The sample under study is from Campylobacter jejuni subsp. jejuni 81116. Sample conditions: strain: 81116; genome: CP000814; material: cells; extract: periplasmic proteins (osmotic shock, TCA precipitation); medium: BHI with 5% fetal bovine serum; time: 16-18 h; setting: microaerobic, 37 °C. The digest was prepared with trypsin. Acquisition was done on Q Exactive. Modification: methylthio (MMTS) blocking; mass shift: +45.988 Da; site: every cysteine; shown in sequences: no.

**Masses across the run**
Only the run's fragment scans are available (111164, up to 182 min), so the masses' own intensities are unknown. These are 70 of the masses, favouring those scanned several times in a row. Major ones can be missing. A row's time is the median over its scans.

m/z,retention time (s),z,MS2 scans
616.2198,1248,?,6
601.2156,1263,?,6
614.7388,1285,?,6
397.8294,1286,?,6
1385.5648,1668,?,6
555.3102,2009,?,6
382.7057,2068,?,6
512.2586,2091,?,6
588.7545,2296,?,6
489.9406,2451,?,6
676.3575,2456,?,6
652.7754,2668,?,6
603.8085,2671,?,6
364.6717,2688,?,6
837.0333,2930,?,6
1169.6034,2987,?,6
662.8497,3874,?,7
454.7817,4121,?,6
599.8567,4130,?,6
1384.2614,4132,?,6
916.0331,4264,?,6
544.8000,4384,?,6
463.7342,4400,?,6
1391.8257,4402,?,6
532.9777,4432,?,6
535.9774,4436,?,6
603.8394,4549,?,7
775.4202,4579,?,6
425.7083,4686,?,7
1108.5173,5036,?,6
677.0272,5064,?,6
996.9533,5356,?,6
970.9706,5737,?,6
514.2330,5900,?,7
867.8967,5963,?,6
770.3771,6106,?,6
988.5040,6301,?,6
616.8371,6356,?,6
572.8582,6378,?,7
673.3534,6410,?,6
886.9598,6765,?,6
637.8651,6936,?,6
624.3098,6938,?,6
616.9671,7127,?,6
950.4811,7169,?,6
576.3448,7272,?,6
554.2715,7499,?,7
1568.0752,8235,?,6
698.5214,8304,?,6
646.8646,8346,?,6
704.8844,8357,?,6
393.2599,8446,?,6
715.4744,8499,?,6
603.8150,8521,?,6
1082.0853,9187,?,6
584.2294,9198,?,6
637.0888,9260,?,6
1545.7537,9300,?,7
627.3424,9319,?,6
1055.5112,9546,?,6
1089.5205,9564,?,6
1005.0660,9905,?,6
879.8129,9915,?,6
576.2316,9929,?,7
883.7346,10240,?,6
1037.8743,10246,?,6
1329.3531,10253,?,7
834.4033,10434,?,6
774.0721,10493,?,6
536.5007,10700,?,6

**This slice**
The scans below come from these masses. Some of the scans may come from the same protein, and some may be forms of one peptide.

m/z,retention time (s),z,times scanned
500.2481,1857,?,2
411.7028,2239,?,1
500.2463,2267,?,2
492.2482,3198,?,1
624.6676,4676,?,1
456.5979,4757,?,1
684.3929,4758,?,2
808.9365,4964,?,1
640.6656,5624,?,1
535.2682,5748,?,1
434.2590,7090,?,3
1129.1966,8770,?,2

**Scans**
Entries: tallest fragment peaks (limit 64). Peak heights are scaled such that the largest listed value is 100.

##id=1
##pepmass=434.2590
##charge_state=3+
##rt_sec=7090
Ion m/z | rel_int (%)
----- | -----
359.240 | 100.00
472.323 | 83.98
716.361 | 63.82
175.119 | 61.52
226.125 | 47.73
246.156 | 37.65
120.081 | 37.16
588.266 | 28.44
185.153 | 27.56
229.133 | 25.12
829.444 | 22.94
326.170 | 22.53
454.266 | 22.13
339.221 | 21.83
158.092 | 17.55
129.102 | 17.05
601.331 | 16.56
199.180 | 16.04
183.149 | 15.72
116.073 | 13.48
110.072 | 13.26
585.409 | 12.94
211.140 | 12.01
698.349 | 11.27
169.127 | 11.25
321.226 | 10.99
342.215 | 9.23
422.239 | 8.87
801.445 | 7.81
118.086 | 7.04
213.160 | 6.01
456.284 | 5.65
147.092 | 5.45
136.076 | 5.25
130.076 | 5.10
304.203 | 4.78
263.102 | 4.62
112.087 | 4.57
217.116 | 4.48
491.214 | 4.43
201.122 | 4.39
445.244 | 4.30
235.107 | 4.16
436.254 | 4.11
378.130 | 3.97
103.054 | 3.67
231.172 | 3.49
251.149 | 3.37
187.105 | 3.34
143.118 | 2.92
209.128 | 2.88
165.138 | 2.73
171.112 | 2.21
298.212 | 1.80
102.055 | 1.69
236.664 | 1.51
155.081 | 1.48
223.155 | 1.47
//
Matched peaks:
y1 175.119
y2 246.156
y3 359.240
y4 472.323
y4^2+ 236.664
y5 585.409
b4 454.266
b5 601.331
b6 716.361
b7 829.444
y1-17 158.092
y3-17 342.215
b2-17 209.128
b3-18 321.226
b4-18 436.254
b6-18 698.349
a7 801.445
int(DF-28) 235.107
int(DF) 263.102
int(LLA) 298.212
int(PLD) 326.170
int(DFD) 378.130
int(LDFD) 491.214
int(PLDFD) 588.266
imm. R-17 112.087
imm. F 120.081
Leading candidate: KPLDFDILLAR
Match probability: 99%
From: Two-component regulator (Cj0355c, Q0PBF4)

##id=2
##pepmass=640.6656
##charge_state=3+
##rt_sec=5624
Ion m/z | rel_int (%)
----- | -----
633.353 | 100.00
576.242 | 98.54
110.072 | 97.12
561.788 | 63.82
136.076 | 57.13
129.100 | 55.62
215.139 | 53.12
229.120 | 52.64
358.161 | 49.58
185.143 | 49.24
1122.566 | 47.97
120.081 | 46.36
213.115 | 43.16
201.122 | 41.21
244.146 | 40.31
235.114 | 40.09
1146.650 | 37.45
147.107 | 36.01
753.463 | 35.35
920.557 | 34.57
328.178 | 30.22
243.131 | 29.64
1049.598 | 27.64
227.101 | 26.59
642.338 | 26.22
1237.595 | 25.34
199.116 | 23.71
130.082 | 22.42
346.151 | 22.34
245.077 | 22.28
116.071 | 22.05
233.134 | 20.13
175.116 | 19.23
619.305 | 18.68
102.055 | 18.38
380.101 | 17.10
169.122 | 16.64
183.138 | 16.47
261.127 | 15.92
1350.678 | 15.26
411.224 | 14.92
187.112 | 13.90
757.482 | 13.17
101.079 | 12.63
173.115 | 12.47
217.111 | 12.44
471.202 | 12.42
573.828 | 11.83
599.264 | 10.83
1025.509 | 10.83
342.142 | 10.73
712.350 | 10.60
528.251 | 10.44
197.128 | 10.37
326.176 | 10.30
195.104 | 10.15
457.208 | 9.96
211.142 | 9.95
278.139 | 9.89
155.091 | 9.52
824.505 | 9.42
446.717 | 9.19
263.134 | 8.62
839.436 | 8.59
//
Matched peaks:
y3 411.224
y8 1025.509
y9 1122.566
y9^2+ 561.788
y10 1237.595
y10^2+ 619.305
y11 1350.678
y14^2+ 839.436
b2 243.131
b3 358.161
a2 215.139
int(PDEEK) 599.264
int(PDEEKI) 712.350
imm. E 102.055
imm. Y 136.076
Leading candidate: IEDLVIDPDEEKITYK
Match probability: 90%
From: Two-component regulator (Cj0355c, Q0PBF4)

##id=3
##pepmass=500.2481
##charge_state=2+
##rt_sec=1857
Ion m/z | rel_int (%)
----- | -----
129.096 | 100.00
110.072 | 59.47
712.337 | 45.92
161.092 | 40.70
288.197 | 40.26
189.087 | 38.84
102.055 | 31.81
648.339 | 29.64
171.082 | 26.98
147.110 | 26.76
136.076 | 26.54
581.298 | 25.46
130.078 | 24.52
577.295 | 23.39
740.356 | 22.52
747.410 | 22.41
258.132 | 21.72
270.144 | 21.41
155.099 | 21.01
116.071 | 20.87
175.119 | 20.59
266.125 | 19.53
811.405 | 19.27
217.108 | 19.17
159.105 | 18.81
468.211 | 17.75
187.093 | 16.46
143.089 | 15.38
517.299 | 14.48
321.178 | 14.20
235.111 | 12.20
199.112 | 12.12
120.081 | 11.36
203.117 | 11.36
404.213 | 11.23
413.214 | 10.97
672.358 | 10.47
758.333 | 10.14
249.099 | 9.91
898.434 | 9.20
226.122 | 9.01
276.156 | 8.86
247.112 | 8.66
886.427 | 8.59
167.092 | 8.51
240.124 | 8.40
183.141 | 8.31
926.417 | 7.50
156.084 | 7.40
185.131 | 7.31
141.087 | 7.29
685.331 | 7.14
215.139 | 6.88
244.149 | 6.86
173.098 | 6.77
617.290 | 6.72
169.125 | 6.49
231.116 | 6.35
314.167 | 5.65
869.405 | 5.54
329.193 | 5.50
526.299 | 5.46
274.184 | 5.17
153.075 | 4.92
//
Matched peaks:
y1 147.110
y3 321.178
y4 468.211
y5 581.298
y6 712.337
y7 811.405
y8 898.434
b2 189.087
y4-64 404.213
y5-64 517.299
y6-64 648.339
y7-64 747.410
b3-18 270.144
a2 161.092
Leading candidate: TSVMIM[+15.9949]SSK
Match probability: 90%
From: Two-component regulator (Cj0355c, Q0PBF4)

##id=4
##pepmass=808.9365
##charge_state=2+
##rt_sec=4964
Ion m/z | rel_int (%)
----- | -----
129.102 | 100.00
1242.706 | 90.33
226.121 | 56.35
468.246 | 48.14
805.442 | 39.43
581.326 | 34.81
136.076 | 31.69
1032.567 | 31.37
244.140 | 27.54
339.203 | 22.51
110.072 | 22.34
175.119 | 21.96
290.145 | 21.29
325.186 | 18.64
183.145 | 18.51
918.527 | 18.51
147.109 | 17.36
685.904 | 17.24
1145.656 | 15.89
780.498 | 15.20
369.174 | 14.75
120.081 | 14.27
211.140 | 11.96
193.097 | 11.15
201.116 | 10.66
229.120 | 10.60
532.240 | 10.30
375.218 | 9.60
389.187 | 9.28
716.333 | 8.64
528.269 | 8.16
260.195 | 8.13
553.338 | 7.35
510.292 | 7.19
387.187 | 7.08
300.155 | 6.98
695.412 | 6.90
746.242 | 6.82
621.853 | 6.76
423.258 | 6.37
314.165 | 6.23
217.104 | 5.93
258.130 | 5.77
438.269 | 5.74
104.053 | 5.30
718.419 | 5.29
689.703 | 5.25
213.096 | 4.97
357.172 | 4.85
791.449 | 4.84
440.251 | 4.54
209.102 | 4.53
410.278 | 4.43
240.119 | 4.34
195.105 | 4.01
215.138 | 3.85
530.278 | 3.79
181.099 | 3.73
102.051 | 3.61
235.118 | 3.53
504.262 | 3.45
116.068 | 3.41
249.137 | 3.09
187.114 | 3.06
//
Matched peaks:
y1 175.119
y7 805.442
y8 918.527
y9 1032.567
y10 1145.656
y11 1242.706
y11^2+ 621.853
y12^2+ 685.904
int(PLN) 325.186
int(PLNI) 438.269
imm. M 104.053
Leading candidate: MDKPLNISTIETVR
Match probability: 99%
From: Two-component regulator (Cj0355c, Q0PBF4)

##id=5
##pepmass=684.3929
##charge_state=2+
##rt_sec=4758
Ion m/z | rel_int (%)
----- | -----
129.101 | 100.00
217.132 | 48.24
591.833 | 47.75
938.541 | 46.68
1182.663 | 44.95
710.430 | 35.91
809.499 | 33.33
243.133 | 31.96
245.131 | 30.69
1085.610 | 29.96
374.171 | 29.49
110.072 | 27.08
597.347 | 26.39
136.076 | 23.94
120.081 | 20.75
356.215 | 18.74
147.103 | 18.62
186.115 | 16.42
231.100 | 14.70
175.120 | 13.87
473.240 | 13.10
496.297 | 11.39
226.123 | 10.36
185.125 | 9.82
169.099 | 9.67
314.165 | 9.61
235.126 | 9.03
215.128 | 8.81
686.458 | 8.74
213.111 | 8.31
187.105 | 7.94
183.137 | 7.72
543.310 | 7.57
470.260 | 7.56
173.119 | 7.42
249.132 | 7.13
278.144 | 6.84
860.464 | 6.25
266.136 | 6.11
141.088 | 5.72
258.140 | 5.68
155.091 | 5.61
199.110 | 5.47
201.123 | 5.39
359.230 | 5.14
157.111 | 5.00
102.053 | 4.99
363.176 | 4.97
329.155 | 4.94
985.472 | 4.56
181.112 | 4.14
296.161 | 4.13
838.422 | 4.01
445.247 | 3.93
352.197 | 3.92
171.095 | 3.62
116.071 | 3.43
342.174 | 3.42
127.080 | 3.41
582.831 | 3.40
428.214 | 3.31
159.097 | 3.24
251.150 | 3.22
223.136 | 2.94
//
Matched peaks:
y1 175.120
y4 496.297
y5 597.347
y6 710.430
y7 809.499
y8 938.541
y9 1085.610
y9^2+ 543.310
y10 1182.663
y10^2+ 591.833
y10-18^2+ 582.831
b2-17 169.099
int(LTH) 352.197
int(PFE) 374.171
int(PFEV) 473.240
imm. H 110.072
imm. F 120.081
Leading candidate: GKPFEVLTHLAR
Match probability: 99%
From: Two-component regulator (Cj0355c, Q0PBF4)

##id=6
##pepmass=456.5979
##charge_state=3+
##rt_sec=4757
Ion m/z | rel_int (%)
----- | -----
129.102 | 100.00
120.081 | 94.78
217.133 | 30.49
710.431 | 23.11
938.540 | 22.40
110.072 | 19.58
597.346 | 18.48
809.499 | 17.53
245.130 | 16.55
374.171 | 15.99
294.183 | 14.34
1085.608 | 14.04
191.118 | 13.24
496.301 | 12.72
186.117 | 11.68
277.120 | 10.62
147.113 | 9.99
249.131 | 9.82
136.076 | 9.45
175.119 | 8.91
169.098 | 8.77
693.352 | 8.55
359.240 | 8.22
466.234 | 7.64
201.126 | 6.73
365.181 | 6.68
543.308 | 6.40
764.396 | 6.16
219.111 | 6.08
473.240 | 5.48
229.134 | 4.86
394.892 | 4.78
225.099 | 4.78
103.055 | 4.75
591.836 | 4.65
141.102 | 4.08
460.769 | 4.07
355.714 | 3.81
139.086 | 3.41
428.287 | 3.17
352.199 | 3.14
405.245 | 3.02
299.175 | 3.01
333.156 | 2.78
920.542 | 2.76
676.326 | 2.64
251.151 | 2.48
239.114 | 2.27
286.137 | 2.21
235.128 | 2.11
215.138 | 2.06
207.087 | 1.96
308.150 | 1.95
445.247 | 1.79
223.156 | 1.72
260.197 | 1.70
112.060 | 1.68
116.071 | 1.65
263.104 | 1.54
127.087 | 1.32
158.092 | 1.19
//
The same neutral mass as scan 5, in a different charge state and at about the same time. Shared peaks include scan 5's y4, y5, y6, y7, y8, y9, y9^2+ and y10^2+.
Matched peaks:
y1 175.119
y3 359.240
y4 496.301
y5 597.346
y5^2+ 299.175
y6 710.431
y6^2+ 355.714
y7 809.499
y8 938.540
y9 1085.608
y9^2+ 543.308
y10^2+ 591.836
y10^3+ 394.892
y1-17 158.092
y8-18^2+ 460.769
b2-17 169.098
int(LT) 215.138
int(PF-28) 217.133
int(HL-28) 223.156
int(TH) 239.114
int(PF) 245.130
int(HL) 251.151
int(FE) 277.120
int(LTH) 352.199
int(PFE) 374.171
int(PFEV) 473.240
imm. H 110.072
imm. F 120.081
Leading candidate: GKPFEVLTHLAR
Match probability: 99%
From: Two-component regulator (Cj0355c, Q0PBF4)

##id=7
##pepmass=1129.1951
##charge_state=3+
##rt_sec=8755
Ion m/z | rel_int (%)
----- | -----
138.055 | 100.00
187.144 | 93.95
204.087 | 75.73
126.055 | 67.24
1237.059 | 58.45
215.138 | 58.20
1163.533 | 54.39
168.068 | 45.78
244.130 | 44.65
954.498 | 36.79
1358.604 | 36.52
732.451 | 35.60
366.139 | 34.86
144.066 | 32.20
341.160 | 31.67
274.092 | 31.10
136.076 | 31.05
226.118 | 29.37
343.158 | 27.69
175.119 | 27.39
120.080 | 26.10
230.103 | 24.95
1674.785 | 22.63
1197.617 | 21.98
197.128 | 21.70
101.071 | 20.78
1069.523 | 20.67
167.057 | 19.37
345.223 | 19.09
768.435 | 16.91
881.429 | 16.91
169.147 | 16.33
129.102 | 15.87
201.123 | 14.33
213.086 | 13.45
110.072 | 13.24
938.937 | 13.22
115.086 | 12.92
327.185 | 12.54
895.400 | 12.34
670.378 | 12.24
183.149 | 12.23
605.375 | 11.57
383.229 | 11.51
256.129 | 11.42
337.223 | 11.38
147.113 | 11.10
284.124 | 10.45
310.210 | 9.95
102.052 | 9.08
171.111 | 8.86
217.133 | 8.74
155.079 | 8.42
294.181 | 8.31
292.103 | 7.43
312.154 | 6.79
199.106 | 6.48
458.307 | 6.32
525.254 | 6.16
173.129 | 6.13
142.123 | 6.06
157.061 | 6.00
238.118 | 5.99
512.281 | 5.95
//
Matched peaks:
y1 175.119
y3 345.223
y4 458.307
y5 605.375
y6 768.435
y8 954.498
y9 1069.523
y10 1197.617
y14 1674.785
y15^2+ 881.429
y16^2+ 938.937
y20^2+ 1163.533
y21^2+ 1237.059
y23^2+ 1358.604
b2 215.138
b6 670.378
b2-18 197.128
b3-18 310.210
a2 187.144
int(IG) 171.111
int(KD) 244.130
int(IDN) 343.158
imm. Q 101.071
imm. F 120.080
imm. Y 136.076
Leading candidate: TIIDNLNEFGYQTDSSENFKDGEYFIGIR
Match probability: 99%
From: Two-component regulator (Cj0355c, Q0PBF4)

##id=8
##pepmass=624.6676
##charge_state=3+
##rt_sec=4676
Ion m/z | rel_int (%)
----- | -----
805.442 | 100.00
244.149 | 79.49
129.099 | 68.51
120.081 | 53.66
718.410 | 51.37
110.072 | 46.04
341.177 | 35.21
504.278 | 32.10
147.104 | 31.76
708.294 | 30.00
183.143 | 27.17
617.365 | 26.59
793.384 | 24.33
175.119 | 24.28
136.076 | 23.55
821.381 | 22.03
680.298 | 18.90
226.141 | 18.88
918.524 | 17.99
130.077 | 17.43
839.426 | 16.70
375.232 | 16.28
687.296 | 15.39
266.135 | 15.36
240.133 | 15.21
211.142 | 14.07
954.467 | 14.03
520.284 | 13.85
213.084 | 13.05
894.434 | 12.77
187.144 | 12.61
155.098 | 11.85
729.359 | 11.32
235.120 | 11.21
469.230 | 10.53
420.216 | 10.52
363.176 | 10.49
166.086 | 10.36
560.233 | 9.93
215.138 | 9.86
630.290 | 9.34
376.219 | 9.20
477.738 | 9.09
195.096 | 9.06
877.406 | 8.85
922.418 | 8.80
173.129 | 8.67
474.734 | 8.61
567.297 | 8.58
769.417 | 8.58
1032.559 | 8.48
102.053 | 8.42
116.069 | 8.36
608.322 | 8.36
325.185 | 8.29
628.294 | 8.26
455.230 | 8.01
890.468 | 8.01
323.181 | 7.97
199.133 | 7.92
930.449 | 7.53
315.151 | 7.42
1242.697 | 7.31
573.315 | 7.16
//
Against scan 4, the neutral mass is about 255.12 Da heavier. The peaks in common include that scan's y1, y7, y8, y9 and y11.
Matched peaks:
y1 175.119
y3 375.232
y4 504.278
y5 617.365
y6 718.410
y7 805.442
y8 918.524
y9 1032.559
y11 1242.697
b2 240.133
b5 630.290
b8 954.467
b8^2+ 477.738
b8-64 890.468
b8-17^2+ 469.230
int(PLN) 325.185
imm. E 102.053
Leading candidate: [-17.0265]-QKM[+15.9949]DKPLNISTIETVR
Match probability: 99%
From: Two-component regulator (Cj0355c, Q0PBF4)

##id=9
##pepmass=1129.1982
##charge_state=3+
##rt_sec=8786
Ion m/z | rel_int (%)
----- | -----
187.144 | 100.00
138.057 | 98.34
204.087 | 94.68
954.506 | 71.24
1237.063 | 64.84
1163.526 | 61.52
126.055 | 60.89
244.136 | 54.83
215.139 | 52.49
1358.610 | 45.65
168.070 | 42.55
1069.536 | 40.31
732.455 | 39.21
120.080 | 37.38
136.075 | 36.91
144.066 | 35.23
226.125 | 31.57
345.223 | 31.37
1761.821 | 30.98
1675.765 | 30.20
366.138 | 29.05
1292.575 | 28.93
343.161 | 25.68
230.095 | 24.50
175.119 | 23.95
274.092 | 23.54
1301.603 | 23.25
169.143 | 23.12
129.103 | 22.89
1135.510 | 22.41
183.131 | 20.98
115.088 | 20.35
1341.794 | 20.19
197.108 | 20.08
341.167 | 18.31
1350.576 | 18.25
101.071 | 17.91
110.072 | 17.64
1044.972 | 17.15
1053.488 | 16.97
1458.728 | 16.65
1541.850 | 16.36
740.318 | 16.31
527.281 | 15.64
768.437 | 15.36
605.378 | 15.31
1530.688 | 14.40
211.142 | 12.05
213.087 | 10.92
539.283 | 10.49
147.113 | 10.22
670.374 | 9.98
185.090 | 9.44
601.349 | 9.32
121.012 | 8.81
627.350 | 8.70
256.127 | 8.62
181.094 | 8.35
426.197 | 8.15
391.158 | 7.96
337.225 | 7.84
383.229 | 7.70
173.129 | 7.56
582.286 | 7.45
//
Same precursor as scan 7. Recurring here: that scan's y3, y5, y6, y8, y9, y20^2+, y21^2+ and y23^2+.
Matched peaks:
y1 175.119
y3 345.223
y5 605.378
y6 768.437
y8 954.506
y9 1069.536
y12 1458.728
y15 1761.821
y18^2+ 1053.488
y20^2+ 1163.526
y21^2+ 1237.063
y22^2+ 1301.603
y23^2+ 1358.610
b2 215.139
b6 670.374
y18-17^2+ 1044.972
y22-18^2+ 1292.575
b5-18 539.283
a2 187.144
int(IDN) 343.161
int(NEF) 391.158
imm. Q 101.071
imm. F 120.080
imm. Y 136.075
Leading candidate: TIIDNLNEFGYQTDSSENFKDGEYFIGIR
Match probability: 99%
From: Two-component regulator (Cj0355c, Q0PBF4)

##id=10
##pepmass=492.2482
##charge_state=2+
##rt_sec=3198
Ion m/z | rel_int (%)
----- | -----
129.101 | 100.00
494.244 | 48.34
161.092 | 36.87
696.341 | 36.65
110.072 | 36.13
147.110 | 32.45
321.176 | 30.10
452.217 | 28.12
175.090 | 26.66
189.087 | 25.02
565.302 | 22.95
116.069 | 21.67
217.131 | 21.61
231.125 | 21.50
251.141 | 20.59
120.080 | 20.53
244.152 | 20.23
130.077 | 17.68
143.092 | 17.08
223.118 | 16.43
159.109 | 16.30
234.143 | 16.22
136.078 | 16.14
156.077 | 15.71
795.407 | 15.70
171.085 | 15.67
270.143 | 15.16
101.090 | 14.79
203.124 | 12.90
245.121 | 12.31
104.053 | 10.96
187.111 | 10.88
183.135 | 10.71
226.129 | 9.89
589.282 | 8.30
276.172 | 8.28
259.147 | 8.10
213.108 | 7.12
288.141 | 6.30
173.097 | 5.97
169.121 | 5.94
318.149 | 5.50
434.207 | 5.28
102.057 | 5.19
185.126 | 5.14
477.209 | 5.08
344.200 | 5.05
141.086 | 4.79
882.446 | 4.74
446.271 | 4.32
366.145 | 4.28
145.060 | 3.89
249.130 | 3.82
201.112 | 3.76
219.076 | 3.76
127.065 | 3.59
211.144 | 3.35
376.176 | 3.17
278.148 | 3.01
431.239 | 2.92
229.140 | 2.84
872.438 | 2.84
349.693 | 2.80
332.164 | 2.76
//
Relative to scan 3, the neutral mass is about 16.00 Da lighter. Shared peaks include that scan's b2, y1 and y3. Shifted by that mass: scan 3's y4 to 452.217, y5 to 565.302, y6 to 696.341, y7 to 795.407, y8 to 882.446.
Matched peaks:
y1 147.110
y2 234.143
y3 321.176
y4 452.217
y5 565.302
y6 696.341
y7 795.407
y8 882.446
b2 189.087
y1-18 129.101
y4-18 434.207
b3-18 270.143
a2 161.092
int(SVM) 318.149
int(IMS) 332.164
int(VMI) 344.200
imm. M 104.053
Leading candidate: TSVMIMSSK
Match probability: 99%
From: Two-component regulator (Cj0355c, Q0PBF4)

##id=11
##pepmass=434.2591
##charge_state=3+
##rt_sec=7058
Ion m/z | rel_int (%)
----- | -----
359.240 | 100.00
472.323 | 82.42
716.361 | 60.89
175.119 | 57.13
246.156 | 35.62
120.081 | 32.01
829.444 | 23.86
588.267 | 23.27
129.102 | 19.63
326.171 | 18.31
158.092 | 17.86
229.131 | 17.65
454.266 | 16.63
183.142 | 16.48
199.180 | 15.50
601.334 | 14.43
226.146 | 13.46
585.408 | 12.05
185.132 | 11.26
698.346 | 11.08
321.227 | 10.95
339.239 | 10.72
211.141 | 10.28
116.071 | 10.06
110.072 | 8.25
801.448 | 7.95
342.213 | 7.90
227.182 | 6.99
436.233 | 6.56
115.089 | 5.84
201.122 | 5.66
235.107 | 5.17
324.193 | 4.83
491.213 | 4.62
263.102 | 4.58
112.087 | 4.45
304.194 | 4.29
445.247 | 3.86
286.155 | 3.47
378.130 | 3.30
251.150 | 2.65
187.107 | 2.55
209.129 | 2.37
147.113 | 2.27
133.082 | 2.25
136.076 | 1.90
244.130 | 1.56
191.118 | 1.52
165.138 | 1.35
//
Same precursor as scan 1. The peaks in common include that scan's b5, b6, b7, y1, y2, y3, y4 and y5.
Matched peaks:
y1 175.119
y2 246.156
y3 359.240
y4 472.323
y5 585.408
b3 339.239
b4 454.266
b5 601.334
b6 716.361
b7 829.444
y1-17 158.092
y2-17 229.131
y3-17 342.213
b2-17 209.129
b3-18 321.227
b6-18 698.346
a7 801.448
int(DF-28) 235.107
int(DF) 263.102
int(PLD) 326.171
int(DFD) 378.130
int(LDFD) 491.213
int(PLDFD) 588.267
imm. R-17 112.087
imm. F 120.081
Leading candidate: KPLDFDILLAR
Match probability: 99%
From: Two-component regulator (Cj0355c, Q0PBF4)

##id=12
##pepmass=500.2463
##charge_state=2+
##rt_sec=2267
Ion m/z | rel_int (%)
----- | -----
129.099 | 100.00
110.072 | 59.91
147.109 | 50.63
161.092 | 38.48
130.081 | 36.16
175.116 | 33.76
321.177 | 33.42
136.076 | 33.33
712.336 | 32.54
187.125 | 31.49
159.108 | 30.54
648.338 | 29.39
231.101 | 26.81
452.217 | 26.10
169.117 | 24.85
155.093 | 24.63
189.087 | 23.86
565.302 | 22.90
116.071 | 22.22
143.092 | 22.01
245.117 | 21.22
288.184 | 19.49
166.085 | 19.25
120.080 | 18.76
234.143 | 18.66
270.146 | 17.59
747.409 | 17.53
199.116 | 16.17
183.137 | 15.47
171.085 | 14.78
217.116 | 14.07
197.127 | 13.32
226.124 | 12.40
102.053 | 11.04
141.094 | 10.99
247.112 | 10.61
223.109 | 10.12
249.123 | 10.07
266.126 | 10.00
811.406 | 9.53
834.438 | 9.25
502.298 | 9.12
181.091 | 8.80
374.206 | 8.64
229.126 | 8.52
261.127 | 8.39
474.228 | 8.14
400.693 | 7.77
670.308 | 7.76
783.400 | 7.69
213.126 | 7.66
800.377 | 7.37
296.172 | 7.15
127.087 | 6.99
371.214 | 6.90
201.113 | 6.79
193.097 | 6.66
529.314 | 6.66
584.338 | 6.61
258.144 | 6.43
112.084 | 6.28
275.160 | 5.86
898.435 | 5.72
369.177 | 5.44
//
The same precursor as scan 3, but 7 min later. A modification may sit on another residue here, which would move the fragments between the two sites. Recurring here: scan 3's b2, y3, y6, y7 and y8.
Matched peaks:
y2 234.143
y3 321.177
y4 452.217
y5 565.302
y6 712.336
y7 811.406
y8 898.435
b2 189.087
y2-17 217.116
y6-64 648.338
y7-64 747.409
y8-64 834.438
b3-18 270.146
a2 161.092
Leading candidate: TSVM[+15.9949]IMSSK
Match probability: 99%
From: Two-component regulator (Cj0355c, Q0PBF4)

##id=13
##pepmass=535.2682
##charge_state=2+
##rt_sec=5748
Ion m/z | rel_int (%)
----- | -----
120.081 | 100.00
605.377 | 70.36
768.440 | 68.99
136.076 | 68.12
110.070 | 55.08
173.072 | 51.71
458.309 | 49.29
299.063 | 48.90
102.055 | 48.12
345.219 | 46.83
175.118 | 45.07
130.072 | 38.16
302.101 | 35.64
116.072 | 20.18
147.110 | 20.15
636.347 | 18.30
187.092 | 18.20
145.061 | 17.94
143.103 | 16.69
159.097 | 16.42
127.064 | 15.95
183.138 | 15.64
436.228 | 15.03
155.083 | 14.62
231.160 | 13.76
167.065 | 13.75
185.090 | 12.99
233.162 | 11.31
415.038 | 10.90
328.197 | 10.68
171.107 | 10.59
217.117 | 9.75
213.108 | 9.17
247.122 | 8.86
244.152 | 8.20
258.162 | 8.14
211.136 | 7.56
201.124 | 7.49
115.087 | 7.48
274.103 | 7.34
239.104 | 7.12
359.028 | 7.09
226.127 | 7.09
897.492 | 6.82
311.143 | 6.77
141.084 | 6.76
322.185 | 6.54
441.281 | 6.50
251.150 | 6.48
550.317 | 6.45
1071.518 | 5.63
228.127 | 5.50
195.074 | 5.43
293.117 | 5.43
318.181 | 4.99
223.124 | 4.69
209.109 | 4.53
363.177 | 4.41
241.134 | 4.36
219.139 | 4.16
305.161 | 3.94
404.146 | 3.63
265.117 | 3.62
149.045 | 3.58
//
Compared with scan 7, the neutral mass is about 2316.04 Da lighter. The peaks in common include scan 7's y1, y3, y4, y5 and y6.
Matched peaks:
y1 175.118
y3 345.219
y4 458.309
y5 605.377
y6 768.440
y7 897.492
b3 302.101
y3-17 328.197
y4-17 441.281
a2 145.061
a3 274.103
int(FIG) 318.181
imm. E 102.055
imm. F 120.081
imm. Y 136.076
Leading candidate: DGEYFIGIR
Match probability: 99%
From: Two-component regulator (Cj0355c, Q0PBF4)

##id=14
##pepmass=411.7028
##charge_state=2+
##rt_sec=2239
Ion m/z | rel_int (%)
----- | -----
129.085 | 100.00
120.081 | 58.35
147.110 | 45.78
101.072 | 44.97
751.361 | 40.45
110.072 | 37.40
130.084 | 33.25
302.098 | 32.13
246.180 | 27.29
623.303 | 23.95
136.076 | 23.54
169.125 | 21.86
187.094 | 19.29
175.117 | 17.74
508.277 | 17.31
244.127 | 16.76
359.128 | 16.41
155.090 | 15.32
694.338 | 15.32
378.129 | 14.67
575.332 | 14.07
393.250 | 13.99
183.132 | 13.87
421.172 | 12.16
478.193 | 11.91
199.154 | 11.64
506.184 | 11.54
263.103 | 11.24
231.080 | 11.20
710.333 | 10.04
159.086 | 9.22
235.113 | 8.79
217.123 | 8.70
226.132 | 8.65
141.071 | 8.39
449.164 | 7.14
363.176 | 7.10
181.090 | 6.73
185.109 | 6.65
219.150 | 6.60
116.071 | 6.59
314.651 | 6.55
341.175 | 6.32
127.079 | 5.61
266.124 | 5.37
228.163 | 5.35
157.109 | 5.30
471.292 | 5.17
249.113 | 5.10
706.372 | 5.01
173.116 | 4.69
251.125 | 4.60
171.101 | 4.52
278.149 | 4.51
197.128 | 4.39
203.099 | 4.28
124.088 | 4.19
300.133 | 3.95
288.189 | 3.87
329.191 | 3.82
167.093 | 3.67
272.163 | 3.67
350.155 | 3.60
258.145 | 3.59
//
Matched peaks:
y1 147.110
y2 246.180
y3 393.250
y4 508.277
y5 623.303
y6 694.338
y7 751.361
y1-17 130.084
a2 101.072
int(ADD) 302.098
int(DDF) 378.129
int(ADDF) 449.164
imm. F 120.081
Leading candidate: AGADDFVK
Match probability: 99%
From: Two-component regulator (Cj0355c, Q0PBF4)

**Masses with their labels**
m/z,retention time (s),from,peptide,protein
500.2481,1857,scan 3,TSVMIM[+15.9949]SSK,Two-component regulator (Q0PBF4)
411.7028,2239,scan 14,AGADDFVK,Two-component regulator (Q0PBF4)
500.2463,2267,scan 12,TSVM[+15.9949]IMSSK,Two-component regulator (Q0PBF4)
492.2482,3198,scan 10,TSVMIMSSK,Two-component regulator (Q0PBF4)
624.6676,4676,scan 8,[-17.0265]-QKM[+15.9949]DKPLNISTIETVR,Two-component regulator (Q0PBF4)
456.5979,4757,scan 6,GKPFEVLTHLAR,Two-component regulator (Q0PBF4)
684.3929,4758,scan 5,GKPFEVLTHLAR,Two-component regulator (Q0PBF4)
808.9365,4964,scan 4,MDKPLNISTIETVR,Two-component regulator (Q0PBF4)
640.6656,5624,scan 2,IEDLVIDPDEEKITYK,Two-component regulator (Q0PBF4)
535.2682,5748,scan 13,DGEYFIGIR,Two-component regulator (Q0PBF4)
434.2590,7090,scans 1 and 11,KPLDFDILLAR,Two-component regulator (Q0PBF4)
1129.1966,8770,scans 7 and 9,TIIDNLNEFGYQTDSSENFKDGEYFIGIR,Two-component regulator (Q0PBF4)

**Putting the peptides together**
- Scans 1, 2, 3, 4, 5, 6, 7, 8, 9, 10, 11, 12, 13 and 14: 9 peptides of Two-component regulator (Cj0355c, Q0PBF4). These scans cover residues 15-43, 73-81, 93-111, 126-141, 149-160 and 196-211 of its 223 residues.